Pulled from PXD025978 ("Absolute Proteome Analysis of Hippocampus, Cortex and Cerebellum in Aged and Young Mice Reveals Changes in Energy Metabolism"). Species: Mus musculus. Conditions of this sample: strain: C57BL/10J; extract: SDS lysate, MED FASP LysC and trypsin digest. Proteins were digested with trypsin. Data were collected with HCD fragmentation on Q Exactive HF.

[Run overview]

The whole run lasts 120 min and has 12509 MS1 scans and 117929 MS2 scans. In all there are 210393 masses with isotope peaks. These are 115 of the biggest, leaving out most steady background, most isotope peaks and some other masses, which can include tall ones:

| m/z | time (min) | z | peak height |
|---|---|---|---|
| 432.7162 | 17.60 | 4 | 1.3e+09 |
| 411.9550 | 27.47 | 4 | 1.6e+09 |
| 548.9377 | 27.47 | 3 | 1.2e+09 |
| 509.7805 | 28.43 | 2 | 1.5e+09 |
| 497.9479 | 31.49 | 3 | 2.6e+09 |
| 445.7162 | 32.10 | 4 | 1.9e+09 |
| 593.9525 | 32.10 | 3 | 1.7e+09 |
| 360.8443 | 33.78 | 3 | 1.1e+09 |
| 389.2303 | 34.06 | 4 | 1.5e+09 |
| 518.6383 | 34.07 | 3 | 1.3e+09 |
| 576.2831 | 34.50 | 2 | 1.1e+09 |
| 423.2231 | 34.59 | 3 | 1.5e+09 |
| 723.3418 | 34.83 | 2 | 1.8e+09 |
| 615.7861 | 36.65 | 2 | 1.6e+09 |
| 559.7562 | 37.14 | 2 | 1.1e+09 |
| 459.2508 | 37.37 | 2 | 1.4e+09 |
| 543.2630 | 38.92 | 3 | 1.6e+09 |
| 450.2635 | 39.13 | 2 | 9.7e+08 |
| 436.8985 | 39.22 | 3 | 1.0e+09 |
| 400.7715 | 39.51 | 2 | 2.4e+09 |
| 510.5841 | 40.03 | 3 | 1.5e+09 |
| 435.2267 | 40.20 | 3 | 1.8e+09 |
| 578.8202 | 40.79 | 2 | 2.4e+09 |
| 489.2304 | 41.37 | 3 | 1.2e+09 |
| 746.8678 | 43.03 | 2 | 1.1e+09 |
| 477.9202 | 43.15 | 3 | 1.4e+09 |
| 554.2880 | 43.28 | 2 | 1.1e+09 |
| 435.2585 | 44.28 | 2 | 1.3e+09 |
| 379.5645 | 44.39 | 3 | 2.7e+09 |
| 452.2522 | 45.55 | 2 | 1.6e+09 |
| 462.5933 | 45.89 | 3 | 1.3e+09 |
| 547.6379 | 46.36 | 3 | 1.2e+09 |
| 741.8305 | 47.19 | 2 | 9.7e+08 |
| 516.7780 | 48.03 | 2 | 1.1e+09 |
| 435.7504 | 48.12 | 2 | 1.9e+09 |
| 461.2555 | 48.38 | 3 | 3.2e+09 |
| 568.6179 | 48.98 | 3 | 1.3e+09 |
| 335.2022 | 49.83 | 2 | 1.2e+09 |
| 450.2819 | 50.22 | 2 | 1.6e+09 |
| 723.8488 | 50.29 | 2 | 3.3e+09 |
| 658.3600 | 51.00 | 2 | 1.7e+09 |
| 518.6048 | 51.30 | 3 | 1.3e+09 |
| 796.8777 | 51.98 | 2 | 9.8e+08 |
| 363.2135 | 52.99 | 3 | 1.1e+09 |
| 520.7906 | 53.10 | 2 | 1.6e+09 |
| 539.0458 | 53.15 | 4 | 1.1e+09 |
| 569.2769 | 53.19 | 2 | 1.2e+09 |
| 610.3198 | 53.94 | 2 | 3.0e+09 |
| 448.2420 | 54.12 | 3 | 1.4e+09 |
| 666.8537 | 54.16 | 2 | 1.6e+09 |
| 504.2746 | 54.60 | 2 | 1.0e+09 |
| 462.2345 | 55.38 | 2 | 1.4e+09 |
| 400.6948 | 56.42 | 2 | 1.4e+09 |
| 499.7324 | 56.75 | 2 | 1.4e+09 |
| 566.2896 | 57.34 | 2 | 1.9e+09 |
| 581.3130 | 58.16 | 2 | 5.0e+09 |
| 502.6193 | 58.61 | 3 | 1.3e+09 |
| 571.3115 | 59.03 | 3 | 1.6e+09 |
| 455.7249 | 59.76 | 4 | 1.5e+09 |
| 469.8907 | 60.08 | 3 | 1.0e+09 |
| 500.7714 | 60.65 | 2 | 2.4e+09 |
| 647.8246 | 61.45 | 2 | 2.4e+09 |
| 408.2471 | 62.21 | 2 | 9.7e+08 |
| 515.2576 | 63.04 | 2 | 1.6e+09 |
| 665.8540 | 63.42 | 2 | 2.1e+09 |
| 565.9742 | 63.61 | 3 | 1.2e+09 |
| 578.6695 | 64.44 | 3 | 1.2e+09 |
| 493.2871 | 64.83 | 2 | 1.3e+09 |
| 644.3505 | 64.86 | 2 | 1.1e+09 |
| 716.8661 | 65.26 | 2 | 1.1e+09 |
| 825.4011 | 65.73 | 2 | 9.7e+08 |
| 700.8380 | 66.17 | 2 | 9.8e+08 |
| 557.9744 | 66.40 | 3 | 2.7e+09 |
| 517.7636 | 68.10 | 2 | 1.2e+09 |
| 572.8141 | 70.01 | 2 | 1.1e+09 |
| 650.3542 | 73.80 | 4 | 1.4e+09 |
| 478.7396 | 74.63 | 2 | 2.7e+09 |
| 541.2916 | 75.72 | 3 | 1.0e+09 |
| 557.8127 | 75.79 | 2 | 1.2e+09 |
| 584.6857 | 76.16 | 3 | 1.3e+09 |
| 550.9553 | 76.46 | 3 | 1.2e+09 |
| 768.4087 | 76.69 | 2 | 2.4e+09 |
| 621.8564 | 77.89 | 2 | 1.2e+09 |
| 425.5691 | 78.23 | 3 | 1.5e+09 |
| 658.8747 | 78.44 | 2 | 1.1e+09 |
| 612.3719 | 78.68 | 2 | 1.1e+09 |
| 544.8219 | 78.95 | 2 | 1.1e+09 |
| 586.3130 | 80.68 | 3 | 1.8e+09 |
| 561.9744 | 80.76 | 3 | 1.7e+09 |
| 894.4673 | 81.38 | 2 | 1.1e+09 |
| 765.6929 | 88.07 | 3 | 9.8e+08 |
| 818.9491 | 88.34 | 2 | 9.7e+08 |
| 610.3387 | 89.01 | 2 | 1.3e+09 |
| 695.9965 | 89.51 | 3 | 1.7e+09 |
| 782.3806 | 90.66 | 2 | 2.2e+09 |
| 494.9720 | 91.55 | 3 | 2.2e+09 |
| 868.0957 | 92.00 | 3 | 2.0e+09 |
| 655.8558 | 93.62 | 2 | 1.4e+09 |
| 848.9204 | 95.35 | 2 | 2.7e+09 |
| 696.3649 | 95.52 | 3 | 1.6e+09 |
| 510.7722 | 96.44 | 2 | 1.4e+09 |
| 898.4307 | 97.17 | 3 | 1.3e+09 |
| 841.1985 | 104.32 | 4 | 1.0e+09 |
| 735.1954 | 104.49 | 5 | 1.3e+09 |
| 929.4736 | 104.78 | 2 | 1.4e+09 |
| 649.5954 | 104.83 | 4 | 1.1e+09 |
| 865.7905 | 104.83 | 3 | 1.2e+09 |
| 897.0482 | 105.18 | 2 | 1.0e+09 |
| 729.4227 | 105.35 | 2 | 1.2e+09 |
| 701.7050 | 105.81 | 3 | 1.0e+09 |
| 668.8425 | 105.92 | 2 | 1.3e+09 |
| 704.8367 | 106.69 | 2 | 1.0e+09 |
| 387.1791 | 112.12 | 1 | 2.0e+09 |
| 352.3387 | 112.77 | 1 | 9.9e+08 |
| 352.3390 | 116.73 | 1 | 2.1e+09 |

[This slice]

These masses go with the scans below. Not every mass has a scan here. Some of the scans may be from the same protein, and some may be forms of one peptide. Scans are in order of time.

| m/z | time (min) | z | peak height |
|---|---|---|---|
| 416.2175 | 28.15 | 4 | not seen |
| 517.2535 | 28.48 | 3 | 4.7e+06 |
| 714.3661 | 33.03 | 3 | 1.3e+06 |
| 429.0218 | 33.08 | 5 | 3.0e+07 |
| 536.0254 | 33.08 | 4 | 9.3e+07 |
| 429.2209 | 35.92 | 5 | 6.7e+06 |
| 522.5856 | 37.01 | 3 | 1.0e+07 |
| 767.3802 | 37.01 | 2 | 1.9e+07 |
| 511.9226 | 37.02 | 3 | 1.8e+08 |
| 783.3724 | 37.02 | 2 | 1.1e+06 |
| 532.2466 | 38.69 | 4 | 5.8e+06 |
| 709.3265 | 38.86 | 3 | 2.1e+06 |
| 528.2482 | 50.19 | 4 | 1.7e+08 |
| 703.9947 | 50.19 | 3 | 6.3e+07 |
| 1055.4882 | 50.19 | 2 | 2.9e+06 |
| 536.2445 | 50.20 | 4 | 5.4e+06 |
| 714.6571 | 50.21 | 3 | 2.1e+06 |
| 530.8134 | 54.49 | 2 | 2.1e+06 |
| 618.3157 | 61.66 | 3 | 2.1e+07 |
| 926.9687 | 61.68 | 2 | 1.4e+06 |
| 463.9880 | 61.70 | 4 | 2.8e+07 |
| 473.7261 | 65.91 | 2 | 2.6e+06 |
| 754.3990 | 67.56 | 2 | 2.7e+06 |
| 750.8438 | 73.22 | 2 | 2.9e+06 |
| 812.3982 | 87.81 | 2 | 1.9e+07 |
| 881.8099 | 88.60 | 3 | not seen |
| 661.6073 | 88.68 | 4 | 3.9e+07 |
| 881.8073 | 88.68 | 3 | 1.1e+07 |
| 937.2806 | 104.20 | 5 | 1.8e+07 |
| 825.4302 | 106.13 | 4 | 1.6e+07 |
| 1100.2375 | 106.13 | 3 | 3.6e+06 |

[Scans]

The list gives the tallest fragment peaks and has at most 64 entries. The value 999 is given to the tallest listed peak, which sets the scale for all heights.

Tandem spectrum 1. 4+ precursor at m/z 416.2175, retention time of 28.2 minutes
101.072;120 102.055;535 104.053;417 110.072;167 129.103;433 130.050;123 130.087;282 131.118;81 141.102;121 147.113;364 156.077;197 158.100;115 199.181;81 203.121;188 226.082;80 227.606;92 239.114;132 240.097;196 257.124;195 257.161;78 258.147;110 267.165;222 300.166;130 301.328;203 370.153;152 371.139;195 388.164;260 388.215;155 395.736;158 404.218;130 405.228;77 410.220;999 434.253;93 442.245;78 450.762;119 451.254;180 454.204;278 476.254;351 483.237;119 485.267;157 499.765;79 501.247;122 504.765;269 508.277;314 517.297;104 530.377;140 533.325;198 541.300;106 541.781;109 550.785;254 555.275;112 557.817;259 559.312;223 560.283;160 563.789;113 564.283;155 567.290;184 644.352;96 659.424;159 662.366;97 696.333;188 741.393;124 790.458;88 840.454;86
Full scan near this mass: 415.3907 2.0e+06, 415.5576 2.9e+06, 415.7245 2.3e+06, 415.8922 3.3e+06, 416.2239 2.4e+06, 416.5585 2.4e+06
Interpreted peaks: 147.11: y1; 530.38: y4; 659.42: y5; 790.46: y6; 395.74: y6²⁺; 257.12: b2; 388.16: b3; 501.25: b4; 129.10: y1-H2O; 130.09: y1-NH3; 450.76: y7-H2O²⁺; 451.25: y7-NH3²⁺; 508.28: y8-NH3²⁺; 239.11: b2-H2O; 240.10: b2-NH3; 370.15: b3-H2O; 371.14: b3-NH3; 483.24: b4-H2O; 101.07: a1; 102.06: immonium E; 104.05: immonium M
Match: QQMLENQMEVRKK
Probability correct: 99%
Close rivals: none
Protein: Spectrin beta chain, non-erythrocytic 1 (Sptbn1, Q62261)

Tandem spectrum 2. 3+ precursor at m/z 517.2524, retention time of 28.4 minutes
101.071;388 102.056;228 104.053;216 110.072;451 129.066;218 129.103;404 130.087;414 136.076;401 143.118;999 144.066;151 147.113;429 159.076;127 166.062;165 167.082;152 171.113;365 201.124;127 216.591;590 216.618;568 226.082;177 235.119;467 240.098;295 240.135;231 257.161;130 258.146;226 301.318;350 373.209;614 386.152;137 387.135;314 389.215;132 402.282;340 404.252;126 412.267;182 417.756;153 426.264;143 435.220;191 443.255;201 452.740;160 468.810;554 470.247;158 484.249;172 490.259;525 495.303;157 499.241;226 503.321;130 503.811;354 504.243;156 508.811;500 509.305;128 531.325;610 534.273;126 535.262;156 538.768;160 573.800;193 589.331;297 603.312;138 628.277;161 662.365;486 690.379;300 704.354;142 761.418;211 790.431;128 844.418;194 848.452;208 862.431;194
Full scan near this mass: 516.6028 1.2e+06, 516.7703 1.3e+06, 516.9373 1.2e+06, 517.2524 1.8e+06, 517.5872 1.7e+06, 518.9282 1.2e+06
Interpreted peaks: 147.11: y1; 402.28: y3; 531.33: y4; 662.37: y5; 790.43: y6; 452.74: y7²⁺; 573.80: y9²⁺; 129.10: y1-H2O; 130.09: y1-NH3; 257.16: y4-H2O²⁺; 240.10: b2-NH3; 386.15: b3-H2O; 387.14: b3-NH3; 628.28: b5-H2O; 101.07: a1; 102.06: immonium E; 104.05: immonium M
Match: QQM(+15.99)LENQMEVRK
Probability correct: 99%
Close rivals: none
Protein: Spectrin beta chain, non-erythrocytic 1 (Sptbn1, Q62261)

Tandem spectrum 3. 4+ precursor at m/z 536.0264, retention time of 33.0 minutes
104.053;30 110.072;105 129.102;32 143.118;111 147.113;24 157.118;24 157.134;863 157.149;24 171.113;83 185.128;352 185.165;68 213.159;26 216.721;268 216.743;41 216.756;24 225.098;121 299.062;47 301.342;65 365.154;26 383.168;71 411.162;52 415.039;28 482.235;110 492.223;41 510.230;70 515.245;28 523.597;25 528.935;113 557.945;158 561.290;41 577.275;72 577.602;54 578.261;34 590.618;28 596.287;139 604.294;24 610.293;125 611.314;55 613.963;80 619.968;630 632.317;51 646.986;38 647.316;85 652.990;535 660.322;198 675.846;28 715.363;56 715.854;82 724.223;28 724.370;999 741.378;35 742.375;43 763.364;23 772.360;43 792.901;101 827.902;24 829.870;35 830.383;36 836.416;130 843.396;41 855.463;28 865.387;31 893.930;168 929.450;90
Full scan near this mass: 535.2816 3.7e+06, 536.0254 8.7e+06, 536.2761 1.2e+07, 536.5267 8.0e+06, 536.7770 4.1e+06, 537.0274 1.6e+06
Interpreted peaks: 147.11: y1; 675.85: y11²⁺; 724.37: y12²⁺; 792.90: y13²⁺; 528.94: y13³⁺; 836.42: y14²⁺; 557.95: y14³⁺; 893.93: y15²⁺; 596.29: y15³⁺; 929.45: y16²⁺; 619.97: y16³⁺; 652.99: y17³⁺; 185.13: b2; 129.10: y1-H2O; 632.32: y5-NH3; 715.36: y12-H2O²⁺; 715.85: y12-NH3²⁺; 827.90: y14-NH3²⁺; 157.13: a2; 143.12: VA-CO internal; 171.11: VA internal; 185.17: LV-CO internal; 213.16: LV internal; 225.10: SH internal; 411.16: ADSH internal; 104.05: immonium M; 110.07: immonium H
Match: ALVADSHPESERISMRQSK
Probability correct: 99%
Close rivals: none
Protein: Spectrin beta chain, non-erythrocytic 1 (Sptbn1, Q62261)

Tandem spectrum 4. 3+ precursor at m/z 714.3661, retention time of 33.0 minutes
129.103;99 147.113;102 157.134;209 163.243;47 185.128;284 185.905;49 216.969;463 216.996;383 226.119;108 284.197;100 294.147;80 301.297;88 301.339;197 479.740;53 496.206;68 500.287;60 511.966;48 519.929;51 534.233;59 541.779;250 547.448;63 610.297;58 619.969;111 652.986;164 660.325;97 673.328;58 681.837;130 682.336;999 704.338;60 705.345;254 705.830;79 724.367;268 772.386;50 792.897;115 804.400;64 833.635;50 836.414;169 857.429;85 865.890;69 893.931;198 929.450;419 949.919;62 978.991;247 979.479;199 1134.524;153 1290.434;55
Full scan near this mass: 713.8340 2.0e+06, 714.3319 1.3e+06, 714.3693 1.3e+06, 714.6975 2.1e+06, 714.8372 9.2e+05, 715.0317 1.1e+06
The same neutral mass as scan 3, at another charge and at about the same time. The peaks in common include that scan's y1, y12²⁺, y13²⁺, y14²⁺, y15²⁺, y16²⁺, y16³⁺ and y17³⁺.
Interpreted peaks: 147.11: y1; 724.37: y12²⁺; 792.90: y13²⁺; 836.41: y14²⁺; 893.93: y15²⁺; 929.45: y16²⁺; 619.97: y16³⁺; 978.99: y17²⁺; 652.99: y17³⁺; 185.13: b2; 284.20: b3; 129.10: y1-H2O; 500.29: y4-H2O; 157.13: a2
Match: ALVADSHPESERISMRQSK
Probability correct: 90%
Close rivals: none
Protein: Spectrin beta chain, non-erythrocytic 1 (Sptbn1, Q62261)

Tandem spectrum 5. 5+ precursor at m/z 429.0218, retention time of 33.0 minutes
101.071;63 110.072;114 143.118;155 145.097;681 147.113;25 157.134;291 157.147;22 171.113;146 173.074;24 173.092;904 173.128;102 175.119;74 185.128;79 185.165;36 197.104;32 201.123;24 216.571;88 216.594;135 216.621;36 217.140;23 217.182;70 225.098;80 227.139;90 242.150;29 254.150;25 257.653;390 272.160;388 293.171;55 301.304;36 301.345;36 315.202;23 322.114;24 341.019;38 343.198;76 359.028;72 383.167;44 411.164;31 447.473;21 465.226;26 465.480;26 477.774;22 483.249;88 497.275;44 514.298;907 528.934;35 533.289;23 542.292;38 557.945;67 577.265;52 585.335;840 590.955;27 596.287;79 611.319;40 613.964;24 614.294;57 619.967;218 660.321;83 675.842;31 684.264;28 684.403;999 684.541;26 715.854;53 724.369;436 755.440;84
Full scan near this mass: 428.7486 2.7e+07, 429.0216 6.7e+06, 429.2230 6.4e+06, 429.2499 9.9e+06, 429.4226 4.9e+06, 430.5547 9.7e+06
Same neutral mass as scan 4, in a different charge state and at about the same time. The peaks in common include that scan's b2, y1, y12²⁺ and y16³⁺.
Interpreted peaks: 147.11: y1; 611.32: y10²⁺; 675.84: y11²⁺; 724.37: y12²⁺; 483.25: y12³⁺; 528.93: y13³⁺; 557.95: y14³⁺; 596.29: y15³⁺; 619.97: y16³⁺; 185.13: b2; 173.09: y3-NH3²⁺; 715.85: y12-NH3²⁺; 157.13: a2; 411.16: ADSH internal; 101.07: immonium Q; 110.07: immonium H
Match: ALVADSHPESERISMRQSK
Probability correct: 99%
Close rivals: none
Protein: Spectrin beta chain, non-erythrocytic 1 (Sptbn1, Q62261)
Another precursor seems to contribute: TAVAPIER, 2+, precursor 428.75. Ions: 175.12: y1; 272.16: b3; 343.20: b4; 514.30: y4; 585.34: y5; 684.40: y6; 755.44: y7

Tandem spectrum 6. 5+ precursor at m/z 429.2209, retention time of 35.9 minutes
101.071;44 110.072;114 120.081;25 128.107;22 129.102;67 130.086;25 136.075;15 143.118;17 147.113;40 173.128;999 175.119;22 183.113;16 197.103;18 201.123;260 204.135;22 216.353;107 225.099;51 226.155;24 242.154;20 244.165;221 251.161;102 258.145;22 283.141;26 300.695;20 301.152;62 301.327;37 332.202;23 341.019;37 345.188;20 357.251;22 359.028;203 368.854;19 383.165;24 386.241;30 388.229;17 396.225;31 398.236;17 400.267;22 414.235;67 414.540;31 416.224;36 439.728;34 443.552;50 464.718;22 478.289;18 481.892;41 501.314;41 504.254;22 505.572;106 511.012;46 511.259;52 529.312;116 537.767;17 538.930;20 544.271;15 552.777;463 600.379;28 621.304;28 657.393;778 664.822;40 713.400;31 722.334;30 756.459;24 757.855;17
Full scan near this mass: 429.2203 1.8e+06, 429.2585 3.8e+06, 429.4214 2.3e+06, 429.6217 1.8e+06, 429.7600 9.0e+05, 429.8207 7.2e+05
Interpreted peaks: 175.12: y1; 439.73: y7²⁺; 504.25: y8²⁺; 552.78: y9²⁺; 368.85: y9³⁺; 621.30: y10²⁺; 414.54: y10³⁺; 664.82: y11²⁺; 443.55: y11³⁺; 722.33: y12²⁺; 481.89: y12³⁺; 757.86: y13²⁺; 505.57: y13³⁺; 345.19: b3; 416.22: b4; 529.31: b5; 511.26: b10-NH3²⁺; 388.23: a4; 501.31: a5; 110.07: immonium H
Match: TSRALVADSHPESERISMR
Probability correct: 99%
Close rivals: none
Protein: Spectrin beta chain, non-erythrocytic 1 (Sptbn1, Q62261)
Another precursor seems to contribute: TVGATALPK, 2+, precursor 429.26. Ions: 147.11: y1; 201.12: b2; 244.17: y2; 258.15: b3; 357.25: y3; 657.39: y7; 756.46: y8

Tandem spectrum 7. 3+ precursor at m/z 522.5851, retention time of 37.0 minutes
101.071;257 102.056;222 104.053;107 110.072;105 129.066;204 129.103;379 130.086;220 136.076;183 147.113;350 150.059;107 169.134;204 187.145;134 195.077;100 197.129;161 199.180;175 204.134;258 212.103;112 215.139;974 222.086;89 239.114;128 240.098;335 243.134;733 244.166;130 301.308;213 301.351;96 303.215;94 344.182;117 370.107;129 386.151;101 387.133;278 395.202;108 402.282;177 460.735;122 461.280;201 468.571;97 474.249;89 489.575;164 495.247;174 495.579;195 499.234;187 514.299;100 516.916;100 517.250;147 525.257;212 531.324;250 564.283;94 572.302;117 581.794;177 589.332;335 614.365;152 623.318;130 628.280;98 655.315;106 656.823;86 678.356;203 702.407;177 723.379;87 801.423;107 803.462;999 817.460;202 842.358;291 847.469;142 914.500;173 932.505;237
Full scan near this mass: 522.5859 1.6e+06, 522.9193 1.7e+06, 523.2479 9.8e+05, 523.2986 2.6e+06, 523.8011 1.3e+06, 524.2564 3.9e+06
Against scan 2, the neutral mass is about 16.00 Da heavier. The peaks in common include that scan's y1, y3 and y4. Moved by the same mass, divided by the ion's charge: scan 2's y5 to 678.36, y7²⁺ to 460.74, y9²⁺ to 581.79.
Interpreted peaks: 147.11: y1; 303.22: y2; 402.28: y3; 531.32: y4; 678.36: y5; 460.74: y7²⁺; 525.26: y8²⁺; 581.79: y9²⁺; 655.32: y10²⁺; 517.25: b4; 129.10: y1-H2O; 130.09: y1-NH3; 514.30: y4-NH3; 614.37: y5-CH4SO; 395.20: y6-NH3²⁺; 623.32: y10-CH4SO²⁺; 239.11: b2-H2O; 240.10: b2-NH3; 386.15: b3-H2O; 387.13: b3-NH3; 499.23: b4-H2O; 628.28: b5-H2O; 101.07: a1; 516.92: precursor-NH3³⁺; 102.06: immonium E; 104.05: immonium M
Match: QQM(+15.99)LENQM(+15.99)EVRK
Probability correct: 99%
Close rivals: none
Protein: Spectrin beta chain, non-erythrocytic 1 (Sptbn1, Q62261)

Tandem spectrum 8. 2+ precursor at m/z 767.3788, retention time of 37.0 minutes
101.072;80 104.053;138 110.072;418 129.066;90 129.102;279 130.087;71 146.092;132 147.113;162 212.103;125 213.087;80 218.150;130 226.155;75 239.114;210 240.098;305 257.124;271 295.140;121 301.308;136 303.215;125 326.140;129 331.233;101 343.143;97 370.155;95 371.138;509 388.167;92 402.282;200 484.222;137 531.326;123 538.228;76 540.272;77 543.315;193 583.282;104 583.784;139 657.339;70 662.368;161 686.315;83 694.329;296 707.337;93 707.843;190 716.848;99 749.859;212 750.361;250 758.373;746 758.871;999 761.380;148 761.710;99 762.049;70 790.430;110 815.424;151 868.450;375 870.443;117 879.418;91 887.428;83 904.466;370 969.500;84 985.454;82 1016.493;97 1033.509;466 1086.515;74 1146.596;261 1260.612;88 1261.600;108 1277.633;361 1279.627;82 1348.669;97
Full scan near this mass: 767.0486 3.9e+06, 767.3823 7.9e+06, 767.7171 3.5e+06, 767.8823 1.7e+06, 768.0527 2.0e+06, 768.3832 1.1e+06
Against scan 2, this peptide measures about 15.99 Da lighter. The peaks in common include scan 2's y1, y3, y4, y5 and y6.
Interpreted peaks: 147.11: y1; 303.22: y2; 402.28: y3; 531.33: y4; 662.37: y5; 790.43: y6; 904.47: y7; 1033.51: y8; 1146.60: y9; 1277.63: y10; 257.12: b2; 388.17: b3; 694.33: b11²⁺; 129.10: y1-H2O; 130.09: y1-NH3; 1016.49: y8-NH3; 1260.61: y10-NH3; 239.11: b2-H2O; 240.10: b2-NH3; 370.16: b3-H2O; 371.14: b3-NH3; 484.22: b4-NH3; 101.07: a1; 758.37: precursor-H2O²⁺; 758.87: precursor-NH3²⁺; 104.05: immonium M
Match: QQMLENQMEVRK
Probability correct: 99%
Close rivals: none
Protein: Spectrin beta chain, non-erythrocytic 1 (Sptbn1, Q62261)
Another precursor seems to contribute: KPNTVSTSHSGSFTPNNPDLAK, 3+, precursor 767.05. Ions: 218.15: y2; 226.16: b2; 331.23: y3; 543.32: y5; 815.42: b8; 868.45: y8; 969.50: y9

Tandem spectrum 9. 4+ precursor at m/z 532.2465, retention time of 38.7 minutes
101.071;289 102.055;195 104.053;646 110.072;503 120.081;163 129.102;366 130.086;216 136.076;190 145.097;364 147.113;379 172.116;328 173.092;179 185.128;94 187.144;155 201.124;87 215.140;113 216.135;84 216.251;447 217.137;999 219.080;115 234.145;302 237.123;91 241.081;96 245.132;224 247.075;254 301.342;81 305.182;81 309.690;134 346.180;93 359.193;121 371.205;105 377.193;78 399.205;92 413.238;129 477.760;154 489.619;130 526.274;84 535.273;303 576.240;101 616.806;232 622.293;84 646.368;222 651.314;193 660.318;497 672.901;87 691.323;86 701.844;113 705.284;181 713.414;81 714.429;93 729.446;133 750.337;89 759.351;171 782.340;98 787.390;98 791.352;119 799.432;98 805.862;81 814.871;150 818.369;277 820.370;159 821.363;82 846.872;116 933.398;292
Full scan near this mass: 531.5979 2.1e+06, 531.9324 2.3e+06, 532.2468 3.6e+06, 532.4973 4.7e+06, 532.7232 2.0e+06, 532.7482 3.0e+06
Interpreted peaks: 147.11: y1; 234.15: y2; 371.21: y3; 413.24: y7²⁺; 477.76: y8²⁺; 535.27: y9²⁺; 616.81: y10²⁺; 660.32: y11²⁺; 791.35: y13²⁺; 245.13: b2; 346.18: b3; 129.10: y1-H2O; 130.09: y1-NH3; 216.14: y2-H2O; 651.31: y11-H2O²⁺; 759.35: y13-CH4SO²⁺; 782.34: y13-H2O²⁺; 846.87: y14-NH3²⁺; 399.21: b4-H2O; 217.14: a2; 145.10: TA-CO internal; 173.09: TA internal; 187.14: LT-CO internal; 215.14: LT internal; 101.07: immonium Q; 102.06: immonium E; 104.05: immonium M; 110.07: immonium H; 136.08: immonium Y
Match: MLTAQDM(+15.99)SYDEARNLHSK
Probability correct: 99%
Close rivals: none
Protein: Spectrin beta chain, non-erythrocytic 1 (Sptbn1, Q62261)
Another precursor seems to contribute: MDLENCPDK, 2+, precursor 532.72. Ions: 247.08: b2; 359.19: y3; 705.28: y6; 818.37: y7; 933.40: y8

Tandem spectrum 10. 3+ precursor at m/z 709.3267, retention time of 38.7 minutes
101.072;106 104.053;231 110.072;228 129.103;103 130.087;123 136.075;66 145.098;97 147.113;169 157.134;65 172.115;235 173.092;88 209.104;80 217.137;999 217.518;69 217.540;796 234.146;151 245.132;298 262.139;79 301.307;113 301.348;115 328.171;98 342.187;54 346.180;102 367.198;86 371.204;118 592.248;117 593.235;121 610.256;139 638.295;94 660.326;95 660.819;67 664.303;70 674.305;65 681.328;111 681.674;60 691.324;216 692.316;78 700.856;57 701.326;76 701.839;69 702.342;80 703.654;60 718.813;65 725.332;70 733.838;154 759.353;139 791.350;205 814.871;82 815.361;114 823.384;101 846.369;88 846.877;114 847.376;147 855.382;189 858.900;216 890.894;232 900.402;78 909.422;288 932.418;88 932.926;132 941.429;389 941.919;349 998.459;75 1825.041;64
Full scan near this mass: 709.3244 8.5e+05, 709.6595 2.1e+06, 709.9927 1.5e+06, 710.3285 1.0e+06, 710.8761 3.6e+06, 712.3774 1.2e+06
Same neutral mass as scan 9, at another charge and at about the same time. Recurring here: scan 9's b2, b3, y1, y2, y3, y11²⁺ and y13²⁺.
Interpreted peaks: 147.11: y1; 234.15: y2; 371.20: y3; 660.33: y11²⁺; 733.84: y12²⁺; 791.35: y13²⁺; 855.38: y14²⁺; 890.89: y15²⁺; 941.43: y16²⁺; 245.13: b2; 346.18: b3; 129.10: y1-H2O; 130.09: y1-NH3; 701.84: y12-CH4SO²⁺; 725.33: y12-NH3²⁺; 759.35: y13-CH4SO²⁺; 823.38: y14-CH4SO²⁺; 846.37: y14-H2O²⁺; 846.88: y14-NH3²⁺; 858.90: y15-CH4SO²⁺; 909.42: y16-CH4SO²⁺; 932.42: y16-H2O²⁺; 328.17: b3-H2O; 217.14: a2; 703.65: precursor-NH3³⁺; 145.10: TA-CO internal; 173.09: TA internal; 342.19: ARN internal; 101.07: immonium Q; 104.05: immonium M; 110.07: immonium H; 136.08: immonium Y; 702.34: y12-CH4SO²⁺ isotope; 847.38: y14-NH3²⁺ isotope; 932.93: y16-H2O²⁺ isotope
Match: MLTAQDM(+15.99)SYDEARNLHSK
Probability correct: 99%
Close rivals: none
Protein: Spectrin beta chain, non-erythrocytic 1 (Sptbn1, Q62261)

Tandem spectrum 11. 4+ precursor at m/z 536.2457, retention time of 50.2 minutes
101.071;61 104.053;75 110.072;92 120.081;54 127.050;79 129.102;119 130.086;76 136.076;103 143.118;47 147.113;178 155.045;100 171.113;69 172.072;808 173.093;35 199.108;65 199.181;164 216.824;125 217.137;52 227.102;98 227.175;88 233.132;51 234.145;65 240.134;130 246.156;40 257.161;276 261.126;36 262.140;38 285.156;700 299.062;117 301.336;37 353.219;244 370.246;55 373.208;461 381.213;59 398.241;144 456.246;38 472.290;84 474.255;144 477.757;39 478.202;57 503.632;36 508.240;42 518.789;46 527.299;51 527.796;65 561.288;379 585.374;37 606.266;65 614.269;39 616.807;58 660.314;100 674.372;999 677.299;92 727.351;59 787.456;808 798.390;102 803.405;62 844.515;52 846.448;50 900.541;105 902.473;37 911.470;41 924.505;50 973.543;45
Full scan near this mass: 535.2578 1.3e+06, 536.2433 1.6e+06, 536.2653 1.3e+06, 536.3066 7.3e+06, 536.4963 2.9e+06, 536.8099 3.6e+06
Compared with scan 10, this peptide measures about 16.00 Da heavier. Shared peaks include scan 10's y1, y2 and y11²⁺. Moved by the same mass: that scan's b2 to 261.13.
Interpreted peaks: 147.11: y1; 234.15: y2; 477.76: y8²⁺; 616.81: y10²⁺; 660.31: y11²⁺; 261.13: b2; 129.10: y1-H2O; 130.09: y1-NH3; 233.13: a2; 101.07: immonium Q; 104.05: immonium M; 110.07: immonium H; 136.08: immonium Y
Match: M(+15.99)LTAQDM(+15.99)SYDEARNLHSK
Probability correct: 90%
Close rivals: none
Protein: Spectrin beta chain, non-erythrocytic 1 (Sptbn1, Q62261)

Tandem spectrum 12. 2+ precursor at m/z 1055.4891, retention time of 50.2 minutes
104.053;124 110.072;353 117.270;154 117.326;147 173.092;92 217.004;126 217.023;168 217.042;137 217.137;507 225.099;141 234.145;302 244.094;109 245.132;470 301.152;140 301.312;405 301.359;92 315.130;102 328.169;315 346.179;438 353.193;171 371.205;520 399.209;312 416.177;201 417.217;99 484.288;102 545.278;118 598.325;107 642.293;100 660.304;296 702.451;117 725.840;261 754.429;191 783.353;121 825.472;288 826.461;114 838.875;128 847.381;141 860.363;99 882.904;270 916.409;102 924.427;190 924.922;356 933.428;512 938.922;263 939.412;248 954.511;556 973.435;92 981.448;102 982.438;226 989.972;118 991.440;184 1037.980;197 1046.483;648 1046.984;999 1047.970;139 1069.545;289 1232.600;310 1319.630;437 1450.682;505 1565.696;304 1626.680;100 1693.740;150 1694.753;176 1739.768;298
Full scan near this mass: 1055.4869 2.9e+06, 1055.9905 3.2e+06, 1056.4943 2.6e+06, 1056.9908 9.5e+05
Relative to scan 9, this peptide measures about 15.99 Da lighter. The peaks in common include that scan's b2, b3, y2 and y3. Shifted by that mass, divided by the ion's charge: scan 9's y13²⁺ to 783.35.
Interpreted peaks: 234.15: y2; 371.21: y3; 484.29: y4; 598.33: y5; 754.43: y6; 825.47: y7; 954.51: y8; 1069.55: y9; 1232.60: y10; 1319.63: y11; 1450.68: y12; 725.84: y12²⁺; 1565.70: y13; 783.35: y13²⁺; 1693.74: y14; 847.38: y14²⁺; 882.90: y15²⁺; 933.43: y16²⁺; 989.97: y17²⁺; 245.13: b2; 346.18: b3; 417.22: b4; 545.28: b5; 660.30: b6; 1626.68: b14; 1739.77: b15; 938.92: b16²⁺; 982.44: b17²⁺; 353.19: y3-H2O; 838.88: y14-NH3²⁺; 924.43: y16-H2O²⁺; 924.92: y16-NH3²⁺; 981.45: y17-NH3²⁺; 328.17: b3-H2O; 399.21: b4-H2O; 642.29: b6-H2O; 860.36: b8-H2O; 973.44: b17-H2O²⁺; 217.14: a2; 1046.48: precursor-H2O²⁺; 1046.98: precursor-NH3²⁺; 173.09: TA internal; 225.10: HS internal; 244.09: QD internal; 301.15: TAQ internal; 315.13: AQD internal; 416.18: TAQD internal; 104.05: immonium M; 110.07: immonium H; 1694.75: y14 isotope
Match: MLTAQDMSYDEARNLHSK
Probability correct: 99%
Close rivals: none
Protein: Spectrin beta chain, non-erythrocytic 1 (Sptbn1, Q62261)

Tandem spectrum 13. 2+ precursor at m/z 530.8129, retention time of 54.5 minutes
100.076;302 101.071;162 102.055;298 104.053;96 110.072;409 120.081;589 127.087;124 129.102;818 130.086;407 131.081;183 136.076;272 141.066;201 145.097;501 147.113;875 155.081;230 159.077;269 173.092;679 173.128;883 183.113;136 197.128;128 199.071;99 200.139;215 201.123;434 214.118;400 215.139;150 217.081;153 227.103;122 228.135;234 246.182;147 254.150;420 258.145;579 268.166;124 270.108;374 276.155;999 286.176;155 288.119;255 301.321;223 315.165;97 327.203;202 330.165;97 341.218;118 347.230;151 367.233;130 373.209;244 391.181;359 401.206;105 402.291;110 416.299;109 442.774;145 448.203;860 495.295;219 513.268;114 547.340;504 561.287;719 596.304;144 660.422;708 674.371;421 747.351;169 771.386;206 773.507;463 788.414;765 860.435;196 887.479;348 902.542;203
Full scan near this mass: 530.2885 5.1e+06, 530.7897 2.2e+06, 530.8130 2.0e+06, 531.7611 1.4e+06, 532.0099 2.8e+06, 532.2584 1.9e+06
Interpreted peaks: 147.11: y1; 416.30: y3; 547.34: y4; 660.42: y5; 773.51: y6; 902.54: y7; 495.30: y8²⁺; 159.08: b2; 288.12: b3; 401.21: b4; 129.10: y1-H2O; 130.09: y1-NH3; 442.77: y7-H2O²⁺; 141.07: b2-H2O; 270.11: b3-H2O; 131.08: a2; 373.21: a4; 330.17: SEL internal; 102.06: immonium E; 104.05: immonium M
Match: ASELLMRLK
Probability correct: 99%
Close rivals: none
Protein: Spectrin beta chain, non-erythrocytic 1 (Sptbn1, Q62261)

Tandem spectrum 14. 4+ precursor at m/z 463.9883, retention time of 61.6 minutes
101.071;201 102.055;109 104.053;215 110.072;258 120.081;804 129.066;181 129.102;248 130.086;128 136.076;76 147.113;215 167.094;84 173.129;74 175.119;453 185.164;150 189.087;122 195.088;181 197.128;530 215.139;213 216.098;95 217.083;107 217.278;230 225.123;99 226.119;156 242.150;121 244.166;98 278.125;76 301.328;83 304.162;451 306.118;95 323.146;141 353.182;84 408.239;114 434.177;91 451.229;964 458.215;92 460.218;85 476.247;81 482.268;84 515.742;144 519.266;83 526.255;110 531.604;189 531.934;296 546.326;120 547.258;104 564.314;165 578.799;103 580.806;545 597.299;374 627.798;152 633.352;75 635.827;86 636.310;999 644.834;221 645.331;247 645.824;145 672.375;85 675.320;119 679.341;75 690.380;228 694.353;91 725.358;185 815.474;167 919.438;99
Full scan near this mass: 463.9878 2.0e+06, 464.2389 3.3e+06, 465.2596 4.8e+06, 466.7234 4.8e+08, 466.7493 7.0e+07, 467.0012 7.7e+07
Interpreted peaks: 175.12: y1; 304.16: y2; 451.23: y3; 226.12: y3²⁺; 564.31: y4; 679.34: y5; 580.81: y9²⁺; 644.83: y10²⁺; 635.83: y10-H2O²⁺; 225.12: b2-H2O; 353.18: b3-H2O; 547.26: b5-H2O; 675.32: b6-H2O; 578.80: b10-H2O²⁺; 636.31: b11-H2O²⁺; 102.06: a1; 215.14: a2; 167.09: GH-CO internal; 195.09: GH internal; 242.15: IQ internal; 323.15: QGH internal; 597.30: PRIDD internal; 101.07: immonium Q; 110.07: immonium H; 120.08: immonium F; 645.33: y10²⁺ isotope
Match: EIQGHQPRIDDIFER
Probability correct: 99%
Close rivals: none
Protein: Spectrin beta chain, non-erythrocytic 1 (Sptbn1, Q62261)

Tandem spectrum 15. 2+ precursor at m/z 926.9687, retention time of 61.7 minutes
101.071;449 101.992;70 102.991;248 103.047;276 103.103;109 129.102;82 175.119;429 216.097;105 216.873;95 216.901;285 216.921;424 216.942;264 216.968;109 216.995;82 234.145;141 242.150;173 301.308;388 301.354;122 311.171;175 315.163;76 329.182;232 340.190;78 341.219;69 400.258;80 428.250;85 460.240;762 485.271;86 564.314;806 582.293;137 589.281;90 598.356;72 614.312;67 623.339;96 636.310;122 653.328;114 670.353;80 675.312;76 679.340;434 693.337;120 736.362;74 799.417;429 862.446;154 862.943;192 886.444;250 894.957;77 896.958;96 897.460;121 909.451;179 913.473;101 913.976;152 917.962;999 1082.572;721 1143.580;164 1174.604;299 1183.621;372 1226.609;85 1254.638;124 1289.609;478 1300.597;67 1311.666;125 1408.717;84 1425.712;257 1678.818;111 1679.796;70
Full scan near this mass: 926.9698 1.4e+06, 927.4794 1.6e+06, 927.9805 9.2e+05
The same neutral mass as scan 14, at another charge and at about the same time. Shared peaks include that scan's y1, y4 and y5.
Interpreted peaks: 175.12: y1; 564.31: y4; 679.34: y5; 1425.71: y11; 862.45: y14²⁺; 693.34: b6; 1174.60: b10; 1678.82: b14; 1143.58: y9-NH3; 636.31: b11-H2O²⁺; 917.96: precursor-H2O²⁺; 101.07: immonium Q; 862.94: y14²⁺ isotope
Match: EIQGHQPRIDDIFER
Probability correct: 90%
Close rivals: none
Protein: Spectrin beta chain, non-erythrocytic 1 (Sptbn1, Q62261)

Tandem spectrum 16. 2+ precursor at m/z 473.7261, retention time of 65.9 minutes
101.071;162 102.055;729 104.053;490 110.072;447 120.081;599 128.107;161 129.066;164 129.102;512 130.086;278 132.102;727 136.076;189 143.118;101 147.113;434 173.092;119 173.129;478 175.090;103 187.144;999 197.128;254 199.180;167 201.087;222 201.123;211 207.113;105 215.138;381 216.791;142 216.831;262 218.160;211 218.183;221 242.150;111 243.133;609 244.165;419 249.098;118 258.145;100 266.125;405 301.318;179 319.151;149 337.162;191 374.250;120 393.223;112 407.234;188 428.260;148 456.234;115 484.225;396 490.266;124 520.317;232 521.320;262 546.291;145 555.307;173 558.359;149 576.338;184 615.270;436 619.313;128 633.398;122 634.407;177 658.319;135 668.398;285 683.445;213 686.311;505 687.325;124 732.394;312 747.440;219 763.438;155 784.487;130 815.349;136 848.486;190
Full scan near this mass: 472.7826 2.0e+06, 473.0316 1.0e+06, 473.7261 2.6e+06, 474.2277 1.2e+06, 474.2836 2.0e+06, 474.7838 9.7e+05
Interpreted peaks: 132.10: y1; 266.13: b2; 337.16: b3; 484.23: b4; 615.27: b5; 686.31: b6; 815.35: b7; 243.13: y2-H2O; 249.10: b2-NH3; 319.15: b3-H2O; 456.23: a4; 101.07: immonium Q; 102.06: immonium E; 104.05: immonium M; 110.07: immonium H; 120.08: immonium F
Match: HQAFMAEL
Probability correct: 99%
Close rivals: none
Protein: Spectrin beta chain, non-erythrocytic 1 (Sptbn1, Q62261) (or a close relative)

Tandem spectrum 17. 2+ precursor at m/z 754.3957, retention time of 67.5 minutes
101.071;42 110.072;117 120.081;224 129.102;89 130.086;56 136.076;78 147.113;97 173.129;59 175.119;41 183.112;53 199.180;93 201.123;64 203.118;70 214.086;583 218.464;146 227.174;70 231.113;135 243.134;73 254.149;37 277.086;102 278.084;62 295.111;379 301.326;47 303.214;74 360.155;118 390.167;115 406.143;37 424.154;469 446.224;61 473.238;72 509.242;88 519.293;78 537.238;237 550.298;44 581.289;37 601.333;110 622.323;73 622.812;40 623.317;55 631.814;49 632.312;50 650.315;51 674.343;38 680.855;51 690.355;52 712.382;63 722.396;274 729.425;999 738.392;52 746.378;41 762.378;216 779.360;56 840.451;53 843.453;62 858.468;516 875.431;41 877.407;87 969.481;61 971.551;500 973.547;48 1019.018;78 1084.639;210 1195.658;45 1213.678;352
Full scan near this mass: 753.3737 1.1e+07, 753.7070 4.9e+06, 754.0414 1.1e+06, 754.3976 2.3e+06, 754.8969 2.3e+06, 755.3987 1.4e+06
Interpreted peaks: 147.11: y1; 303.21: y2; 519.29: y4; 729.43: y6; 858.47: y7; 971.55: y8; 1084.64: y9; 1213.68: y10; 680.86: y11²⁺; 295.11: b2; 424.15: b3; 537.24: b4; 779.36: b6; 129.10: y1-H2O; 130.09: y1-NH3; 840.45: y7-H2O; 1195.66: y10-H2O; 231.11: b2-CH4SO; 360.16: b3-CH4SO; 406.14: b3-H2O; 473.24: b4-CH4SO; 632.31: b5-H2O; 509.24: a4; 722.40: precursor-CH4SO²⁺; 173.13: LS-CO internal; 183.11: LS-H2O internal; 199.18: LL-CO internal; 201.12: LS internal; 227.17: LL internal; 243.13: EL internal; 277.09: M(+15.99)E internal; 390.17: M(+15.99)EL internal; 120.08: immonium F
Match: FM(+15.99)ELLEPLSERK
Probability correct: 99%
Close rivals: none
Protein: Spectrin beta chain, non-erythrocytic 1 (Sptbn1, Q62261)

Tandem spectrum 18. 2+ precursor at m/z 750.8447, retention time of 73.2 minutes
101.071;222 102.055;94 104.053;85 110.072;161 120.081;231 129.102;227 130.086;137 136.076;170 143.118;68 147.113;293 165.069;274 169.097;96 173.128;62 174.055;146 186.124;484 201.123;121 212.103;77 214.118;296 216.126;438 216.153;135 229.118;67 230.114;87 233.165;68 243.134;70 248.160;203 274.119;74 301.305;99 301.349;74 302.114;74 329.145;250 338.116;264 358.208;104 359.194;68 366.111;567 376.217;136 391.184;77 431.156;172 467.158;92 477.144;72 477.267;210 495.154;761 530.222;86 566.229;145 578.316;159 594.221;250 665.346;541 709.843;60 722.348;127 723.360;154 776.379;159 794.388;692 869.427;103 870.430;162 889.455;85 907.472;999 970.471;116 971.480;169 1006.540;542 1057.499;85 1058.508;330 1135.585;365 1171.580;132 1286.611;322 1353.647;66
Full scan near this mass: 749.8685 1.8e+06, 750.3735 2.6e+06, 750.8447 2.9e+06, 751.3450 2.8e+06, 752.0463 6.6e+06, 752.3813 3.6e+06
Interpreted peaks: 147.11: y1; 248.16: y2; 376.22: y3; 477.27: y4; 578.32: y5; 665.35: y6; 794.39: y7; 907.47: y8; 1006.54: y9; 1135.59: y10; 1353.65: y11; 366.11: b2; 495.15: b3; 594.22: b4; 129.10: y1-H2O; 130.09: y1-NH3; 358.21: y3-H2O; 359.19: y3-NH3; 776.38: y7-H2O; 889.46: y8-H2O; 302.11: b2-CH4SO; 431.16: b3-CH4SO; 477.14: b3-H2O; 530.22: b4-CH4SO; 338.12: a2; 467.16: a3; 566.23: a4; 201.12: EV-CO internal; 212.10: TQ-H2O internal; 229.12: EV internal; 230.11: TQ internal; 243.13: LE internal; 101.07: immonium Q; 102.06: immonium E; 104.05: immonium M
Match: M(+15.99)W(+31.99)EVLESTTQTK
Probability correct: 90%
Close rivals: none
Protein: Spectrin beta chain, non-erythrocytic 1 (Sptbn1, Q62261)

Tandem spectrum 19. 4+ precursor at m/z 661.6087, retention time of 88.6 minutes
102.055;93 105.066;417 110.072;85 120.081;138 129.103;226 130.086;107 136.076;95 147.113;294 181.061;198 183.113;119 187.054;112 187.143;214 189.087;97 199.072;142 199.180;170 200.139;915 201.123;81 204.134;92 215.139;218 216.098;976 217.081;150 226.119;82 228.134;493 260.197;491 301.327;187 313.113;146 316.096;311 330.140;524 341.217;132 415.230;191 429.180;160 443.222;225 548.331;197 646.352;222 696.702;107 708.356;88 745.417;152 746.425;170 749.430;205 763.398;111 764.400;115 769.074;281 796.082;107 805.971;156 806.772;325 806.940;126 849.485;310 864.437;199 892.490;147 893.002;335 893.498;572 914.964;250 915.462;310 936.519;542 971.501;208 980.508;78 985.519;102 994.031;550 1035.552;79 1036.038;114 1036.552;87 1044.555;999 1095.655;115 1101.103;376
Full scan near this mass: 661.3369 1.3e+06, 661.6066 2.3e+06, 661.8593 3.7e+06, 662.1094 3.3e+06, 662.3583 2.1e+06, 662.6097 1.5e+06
Interpreted peaks: 147.11: y1; 260.20: y2; 749.43: y13²⁺; 805.97: y14²⁺; 849.49: y15²⁺; 893.00: y16²⁺; 936.52: y17²⁺; 994.03: y18²⁺; 1044.56: y19²⁺; 696.70: y19³⁺; 1101.10: y20²⁺; 216.10: b2; 330.14: b3; 443.22: b4; 129.10: y1-H2O; 130.09: y1-NH3; 1095.66: y9-NH3; 548.33: y9-NH3²⁺; 985.52: y18-NH3²⁺; 1035.55: y19-H2O²⁺; 1036.04: y19-NH3²⁺; 199.07: b2-NH3; 313.11: b3-NH3; 415.23: a4; 183.11: SL-H2O internal; 187.14: IT-CO internal; 189.09: TD-CO internal; 200.14: NI-CO internal; 201.12: SL internal; 215.14: IT internal; 217.08: TD internal; 228.13: NI internal; 341.22: NII internal; 102.06: immonium E; 893.50: y16²⁺ isotope
Match: SQNIITDSSSLNAEAIRQRLADLK
Probability correct: 99%
Close rivals: none
Protein: Spectrin beta chain, non-erythrocytic 1 (Sptbn1, Q62261)

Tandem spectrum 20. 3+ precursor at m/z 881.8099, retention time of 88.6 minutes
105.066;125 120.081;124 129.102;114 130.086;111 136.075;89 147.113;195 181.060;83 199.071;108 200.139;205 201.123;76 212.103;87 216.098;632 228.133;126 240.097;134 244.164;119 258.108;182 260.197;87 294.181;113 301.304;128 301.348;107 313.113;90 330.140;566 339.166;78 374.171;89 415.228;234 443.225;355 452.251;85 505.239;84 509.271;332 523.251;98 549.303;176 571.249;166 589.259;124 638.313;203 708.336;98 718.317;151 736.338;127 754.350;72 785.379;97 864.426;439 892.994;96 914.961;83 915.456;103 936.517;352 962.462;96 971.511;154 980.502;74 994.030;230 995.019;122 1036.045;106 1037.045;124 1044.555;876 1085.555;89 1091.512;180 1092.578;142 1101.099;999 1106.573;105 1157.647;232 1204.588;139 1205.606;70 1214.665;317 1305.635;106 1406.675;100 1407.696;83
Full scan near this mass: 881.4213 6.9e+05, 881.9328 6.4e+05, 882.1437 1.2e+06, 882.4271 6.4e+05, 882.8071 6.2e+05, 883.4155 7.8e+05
Same neutral mass as scan 19, at another charge and at about the same time. Shared peaks include scan 19's b4, y1, y2, y16²⁺, y17²⁺, y18²⁺, y19²⁺ and y20²⁺.
Interpreted peaks: 147.11: y1; 260.20: y2; 892.99: y16²⁺; 936.52: y17²⁺; 994.03: y18²⁺; 1044.56: y19²⁺; 1101.10: y20²⁺; 1157.65: y21²⁺; 1214.67: y22²⁺; 216.10: b2; 330.14: b3; 443.23: b4; 129.10: y1-H2O; 130.09: y1-NH3; 1036.05: y19-NH3²⁺; 1092.58: y20-NH3²⁺; 199.07: b2-NH3; 313.11: b3-NH3; 415.23: a4; 200.14: NI-CO internal; 201.12: SL internal; 228.13: NI internal
Match: SQNIITDSSSLNAEAIRQRLADLK
Probability correct: 90%
Close rivals: none
Protein: Spectrin beta chain, non-erythrocytic 1 (Sptbn1, Q62261)

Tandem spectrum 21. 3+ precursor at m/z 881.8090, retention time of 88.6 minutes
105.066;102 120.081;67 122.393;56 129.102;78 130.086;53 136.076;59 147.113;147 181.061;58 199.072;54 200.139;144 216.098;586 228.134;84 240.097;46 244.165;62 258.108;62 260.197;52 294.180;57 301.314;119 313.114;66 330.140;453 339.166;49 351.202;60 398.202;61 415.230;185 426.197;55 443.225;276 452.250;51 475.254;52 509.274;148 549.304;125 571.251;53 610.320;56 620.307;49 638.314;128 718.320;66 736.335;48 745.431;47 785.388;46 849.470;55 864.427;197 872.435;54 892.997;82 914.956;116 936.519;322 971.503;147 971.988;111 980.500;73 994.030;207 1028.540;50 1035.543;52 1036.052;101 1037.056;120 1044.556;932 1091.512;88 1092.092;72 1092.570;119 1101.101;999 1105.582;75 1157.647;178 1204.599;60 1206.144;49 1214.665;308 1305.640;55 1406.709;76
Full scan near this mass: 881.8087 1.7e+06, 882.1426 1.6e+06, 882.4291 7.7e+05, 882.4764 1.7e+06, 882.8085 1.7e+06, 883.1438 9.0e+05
The same neutral mass as scan 19, at another charge and at about the same time. The peaks in common include that scan's b4, y1, y2, y16²⁺, y17²⁺, y18²⁺, y19²⁺ and y20²⁺.
Interpreted peaks: 147.11: y1; 260.20: y2; 893.00: y16²⁺; 936.52: y17²⁺; 994.03: y18²⁺; 1044.56: y19²⁺; 1101.10: y20²⁺; 1157.65: y21²⁺; 1214.67: y22²⁺; 216.10: b2; 330.14: b3; 443.23: b4; 129.10: y1-H2O; 130.09: y1-NH3; 1035.54: y19-H2O²⁺; 1036.05: y19-NH3²⁺; 1092.09: y20-H2O²⁺; 1206.14: y22-NH3²⁺; 199.07: b2-NH3; 313.11: b3-NH3; 426.20: b4-NH3; 415.23: a4; 200.14: NI-CO internal; 228.13: NI internal
Match: SQNIITDSSSLNAEAIRQRLADLK
Probability correct: 90%
Close rivals: none
Protein: Spectrin beta chain, non-erythrocytic 1 (Sptbn1, Q62261)

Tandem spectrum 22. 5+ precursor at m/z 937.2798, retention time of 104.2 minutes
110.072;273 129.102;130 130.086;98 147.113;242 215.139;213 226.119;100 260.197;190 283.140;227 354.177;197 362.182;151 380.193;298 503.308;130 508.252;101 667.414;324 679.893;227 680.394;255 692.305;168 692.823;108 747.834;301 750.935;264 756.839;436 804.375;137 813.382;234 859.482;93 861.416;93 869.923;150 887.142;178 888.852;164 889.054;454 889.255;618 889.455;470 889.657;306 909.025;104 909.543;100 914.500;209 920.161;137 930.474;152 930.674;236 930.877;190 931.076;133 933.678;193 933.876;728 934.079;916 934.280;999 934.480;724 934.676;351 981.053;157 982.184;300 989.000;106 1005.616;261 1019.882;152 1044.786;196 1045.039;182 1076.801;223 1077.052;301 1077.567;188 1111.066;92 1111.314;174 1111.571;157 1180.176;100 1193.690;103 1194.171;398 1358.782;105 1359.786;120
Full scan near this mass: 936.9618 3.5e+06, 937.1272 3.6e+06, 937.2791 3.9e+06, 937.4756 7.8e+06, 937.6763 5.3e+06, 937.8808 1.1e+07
Interpreted peaks: 147.11: y1; 260.20: y2; 750.94: y13²⁺; 887.14: y24³⁺; 920.16: y25³⁺; 982.18: y26³⁺; 1019.88: y27³⁺; 888.85: y38⁵⁺; 380.19: b3; 508.25: b4; 756.84: b12²⁺; 813.38: b13²⁺; 869.92: b14²⁺; 129.10: y1-H2O; 130.09: y1-NH3; 362.18: b3-H2O; 747.83: b12-H2O²⁺; 804.38: b13-H2O²⁺; 861.42: b14-NH3²⁺; 215.14: a2; 933.68: precursor-H2O⁵⁺; 933.88: precursor-NH3⁵⁺; 110.07: immonium H; 889.05: y38⁵⁺ isotope; 889.26: y38⁵⁺ 2nd isotope; 889.46: y38⁵⁺ 3rd isotope; 934.08: precursor-NH3⁵⁺ isotope; 934.28: precursor-NH3⁵⁺ 2nd isotope; 934.48: precursor-NH3⁵⁺ 3rd isotope
Match: EIHQFNRDVEDEILWVGERMPLATSTDHGHNLQTVQLLIK
Probability correct: 90%
Close rivals: none
Protein: Spectrin beta chain, non-erythrocytic 1 (Sptbn1, Q62261)

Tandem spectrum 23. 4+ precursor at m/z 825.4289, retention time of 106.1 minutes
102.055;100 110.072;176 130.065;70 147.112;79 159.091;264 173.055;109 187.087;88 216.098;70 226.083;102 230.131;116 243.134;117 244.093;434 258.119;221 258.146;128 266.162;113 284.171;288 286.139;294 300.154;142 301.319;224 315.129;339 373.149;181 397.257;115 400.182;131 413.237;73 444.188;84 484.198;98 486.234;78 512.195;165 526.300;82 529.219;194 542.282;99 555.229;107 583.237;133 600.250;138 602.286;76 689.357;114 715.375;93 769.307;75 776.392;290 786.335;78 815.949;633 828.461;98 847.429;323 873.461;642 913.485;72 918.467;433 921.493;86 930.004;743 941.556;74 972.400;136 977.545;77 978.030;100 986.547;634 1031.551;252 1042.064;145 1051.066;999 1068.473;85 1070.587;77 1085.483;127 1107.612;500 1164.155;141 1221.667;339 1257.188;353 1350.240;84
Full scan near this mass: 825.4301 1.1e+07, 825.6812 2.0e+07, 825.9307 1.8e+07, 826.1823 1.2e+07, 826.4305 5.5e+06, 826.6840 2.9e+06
Interpreted peaks: 147.11: y1; 284.17: y2; 397.26: y3; 526.30: y4; 689.36: y5; 776.39: y6; 847.43: y7; 918.47: y8; 1031.55: y9; 815.95: y14²⁺; 873.46: y15²⁺; 930.00: y16²⁺; 986.55: y17²⁺; 1051.07: y18²⁺; 1107.61: y19²⁺; 1164.16: y20²⁺; 1221.67: y21²⁺; 1257.19: y22²⁺; 173.06: b2; 286.14: b3; 400.18: b4; 529.22: b5; 786.34: b7; 972.40: b9; 1085.48: b10; 266.16: y2-H2O; 921.49: y16-NH3²⁺; 977.55: y17-H2O²⁺; 978.03: y17-NH3²⁺; 1042.06: y18-H2O²⁺; 512.20: b5-NH3; 583.24: b6-NH3; 769.31: b7-NH3; 1068.47: b10-NH3; 258.15: a3; 216.10: NE-CO internal; 226.08: NE-H2O internal; 243.13: LE internal; 244.09: NE internal; 300.15: ADL internal; 315.13: NEA internal; 373.15: WAD internal; 413.24: ADLL internal; 444.19: AWAD internal; 486.23: WADL internal; 102.06: immonium E; 110.07: immonium H; 159.09: immonium W
Match: DGLNEAWADLLELIDTRTQILAASYELHK
Probability correct: 99%
Close rivals: none
Protein: Spectrin beta chain, non-erythrocytic 1 (Sptbn1, Q62261)

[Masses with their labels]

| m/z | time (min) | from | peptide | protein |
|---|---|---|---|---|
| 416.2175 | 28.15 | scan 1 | QQMLENQMEVRKK | Sptbn1 |
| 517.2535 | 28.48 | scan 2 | QQM(+15.99)LENQMEVRK | Sptbn1 |
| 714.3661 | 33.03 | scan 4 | ALVADSHPESERISMRQSK | Sptbn1 |
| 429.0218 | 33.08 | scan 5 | ALVADSHPESERISMRQSK | Sptbn1 |
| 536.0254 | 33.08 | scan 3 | ALVADSHPESERISMRQSK | Sptbn1 |
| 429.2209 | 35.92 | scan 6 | TSRALVADSHPESERISMR | Sptbn1 |
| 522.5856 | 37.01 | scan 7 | QQM(+15.99)LENQM(+15.99)EVRK | Sptbn1 |
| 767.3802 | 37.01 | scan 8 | QQMLENQMEVRK | Sptbn1 |
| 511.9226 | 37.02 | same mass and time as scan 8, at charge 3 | QQMLENQMEVRK | Sptbn1 |
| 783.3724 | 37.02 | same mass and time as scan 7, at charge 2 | QQM(+15.99)LENQM(+15.99)EVRK | Sptbn1 |
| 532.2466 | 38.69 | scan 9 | MLTAQDM(+15.99)SYDEARNLHSK | Sptbn1 |
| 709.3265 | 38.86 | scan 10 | MLTAQDM(+15.99)SYDEARNLHSK | Sptbn1 |
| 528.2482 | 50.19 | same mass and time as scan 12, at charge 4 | MLTAQDMSYDEARNLHSK | Sptbn1 |
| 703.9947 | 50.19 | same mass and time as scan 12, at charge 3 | MLTAQDMSYDEARNLHSK | Sptbn1 |
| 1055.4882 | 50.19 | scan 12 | MLTAQDMSYDEARNLHSK | Sptbn1 |
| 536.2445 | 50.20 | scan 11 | M(+15.99)LTAQDM(+15.99)SYDEARNLHSK | Sptbn1 |
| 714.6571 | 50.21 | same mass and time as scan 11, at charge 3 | M(+15.99)LTAQDM(+15.99)SYDEARNLHSK | Sptbn1 |
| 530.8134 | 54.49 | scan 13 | ASELLMRLK | Sptbn1 |
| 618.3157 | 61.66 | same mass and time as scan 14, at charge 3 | EIQGHQPRIDDIFER | Sptbn1 |
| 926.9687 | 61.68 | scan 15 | EIQGHQPRIDDIFER | Sptbn1 |
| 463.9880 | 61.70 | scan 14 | EIQGHQPRIDDIFER | Sptbn1 |
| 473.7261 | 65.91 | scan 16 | HQAFMAEL | Sptbn1 (or a close relative) |
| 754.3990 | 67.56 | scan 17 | FM(+15.99)ELLEPLSERK | Sptbn1 |
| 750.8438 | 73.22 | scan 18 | M(+15.99)W(+31.99)EVLESTTQTK | Sptbn1 |
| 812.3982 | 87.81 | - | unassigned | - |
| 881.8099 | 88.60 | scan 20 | SQNIITDSSSLNAEAIRQRLADLK | Sptbn1 |
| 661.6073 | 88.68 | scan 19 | SQNIITDSSSLNAEAIRQRLADLK | Sptbn1 |
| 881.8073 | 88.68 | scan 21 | SQNIITDSSSLNAEAIRQRLADLK | Sptbn1 |
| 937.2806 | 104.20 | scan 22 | EIHQFNRDVEDEILWVGERMPLATSTDHGHNLQTVQLLIK | Sptbn1 |
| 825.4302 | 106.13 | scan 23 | DGLNEAWADLLELIDTRTQILAASYELHK | Sptbn1 |
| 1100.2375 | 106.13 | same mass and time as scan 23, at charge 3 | DGLNEAWADLLELIDTRTQILAASYELHK | Sptbn1 |

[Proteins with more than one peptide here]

- Scans 1, 2, 3, 4, 5, 6, 7, 8, 9, 10, 11, 12, 13, 14, 15, 16, 17, 18, 19, 20, 21, 22 and 23: 13 peptides of Spectrin beta chain, non-erythrocytic 1 (Sptbn1, Q62261). These scans cover residues 1264-1272, 1295-1312, 1316-1323, 1361-1372, 1422-1434, 1467-1478, 1486-1525, 1533-1571, 1654-1675 and 1781-1809 of its 2363 residues. 1 of the peptides could also come from a close relative.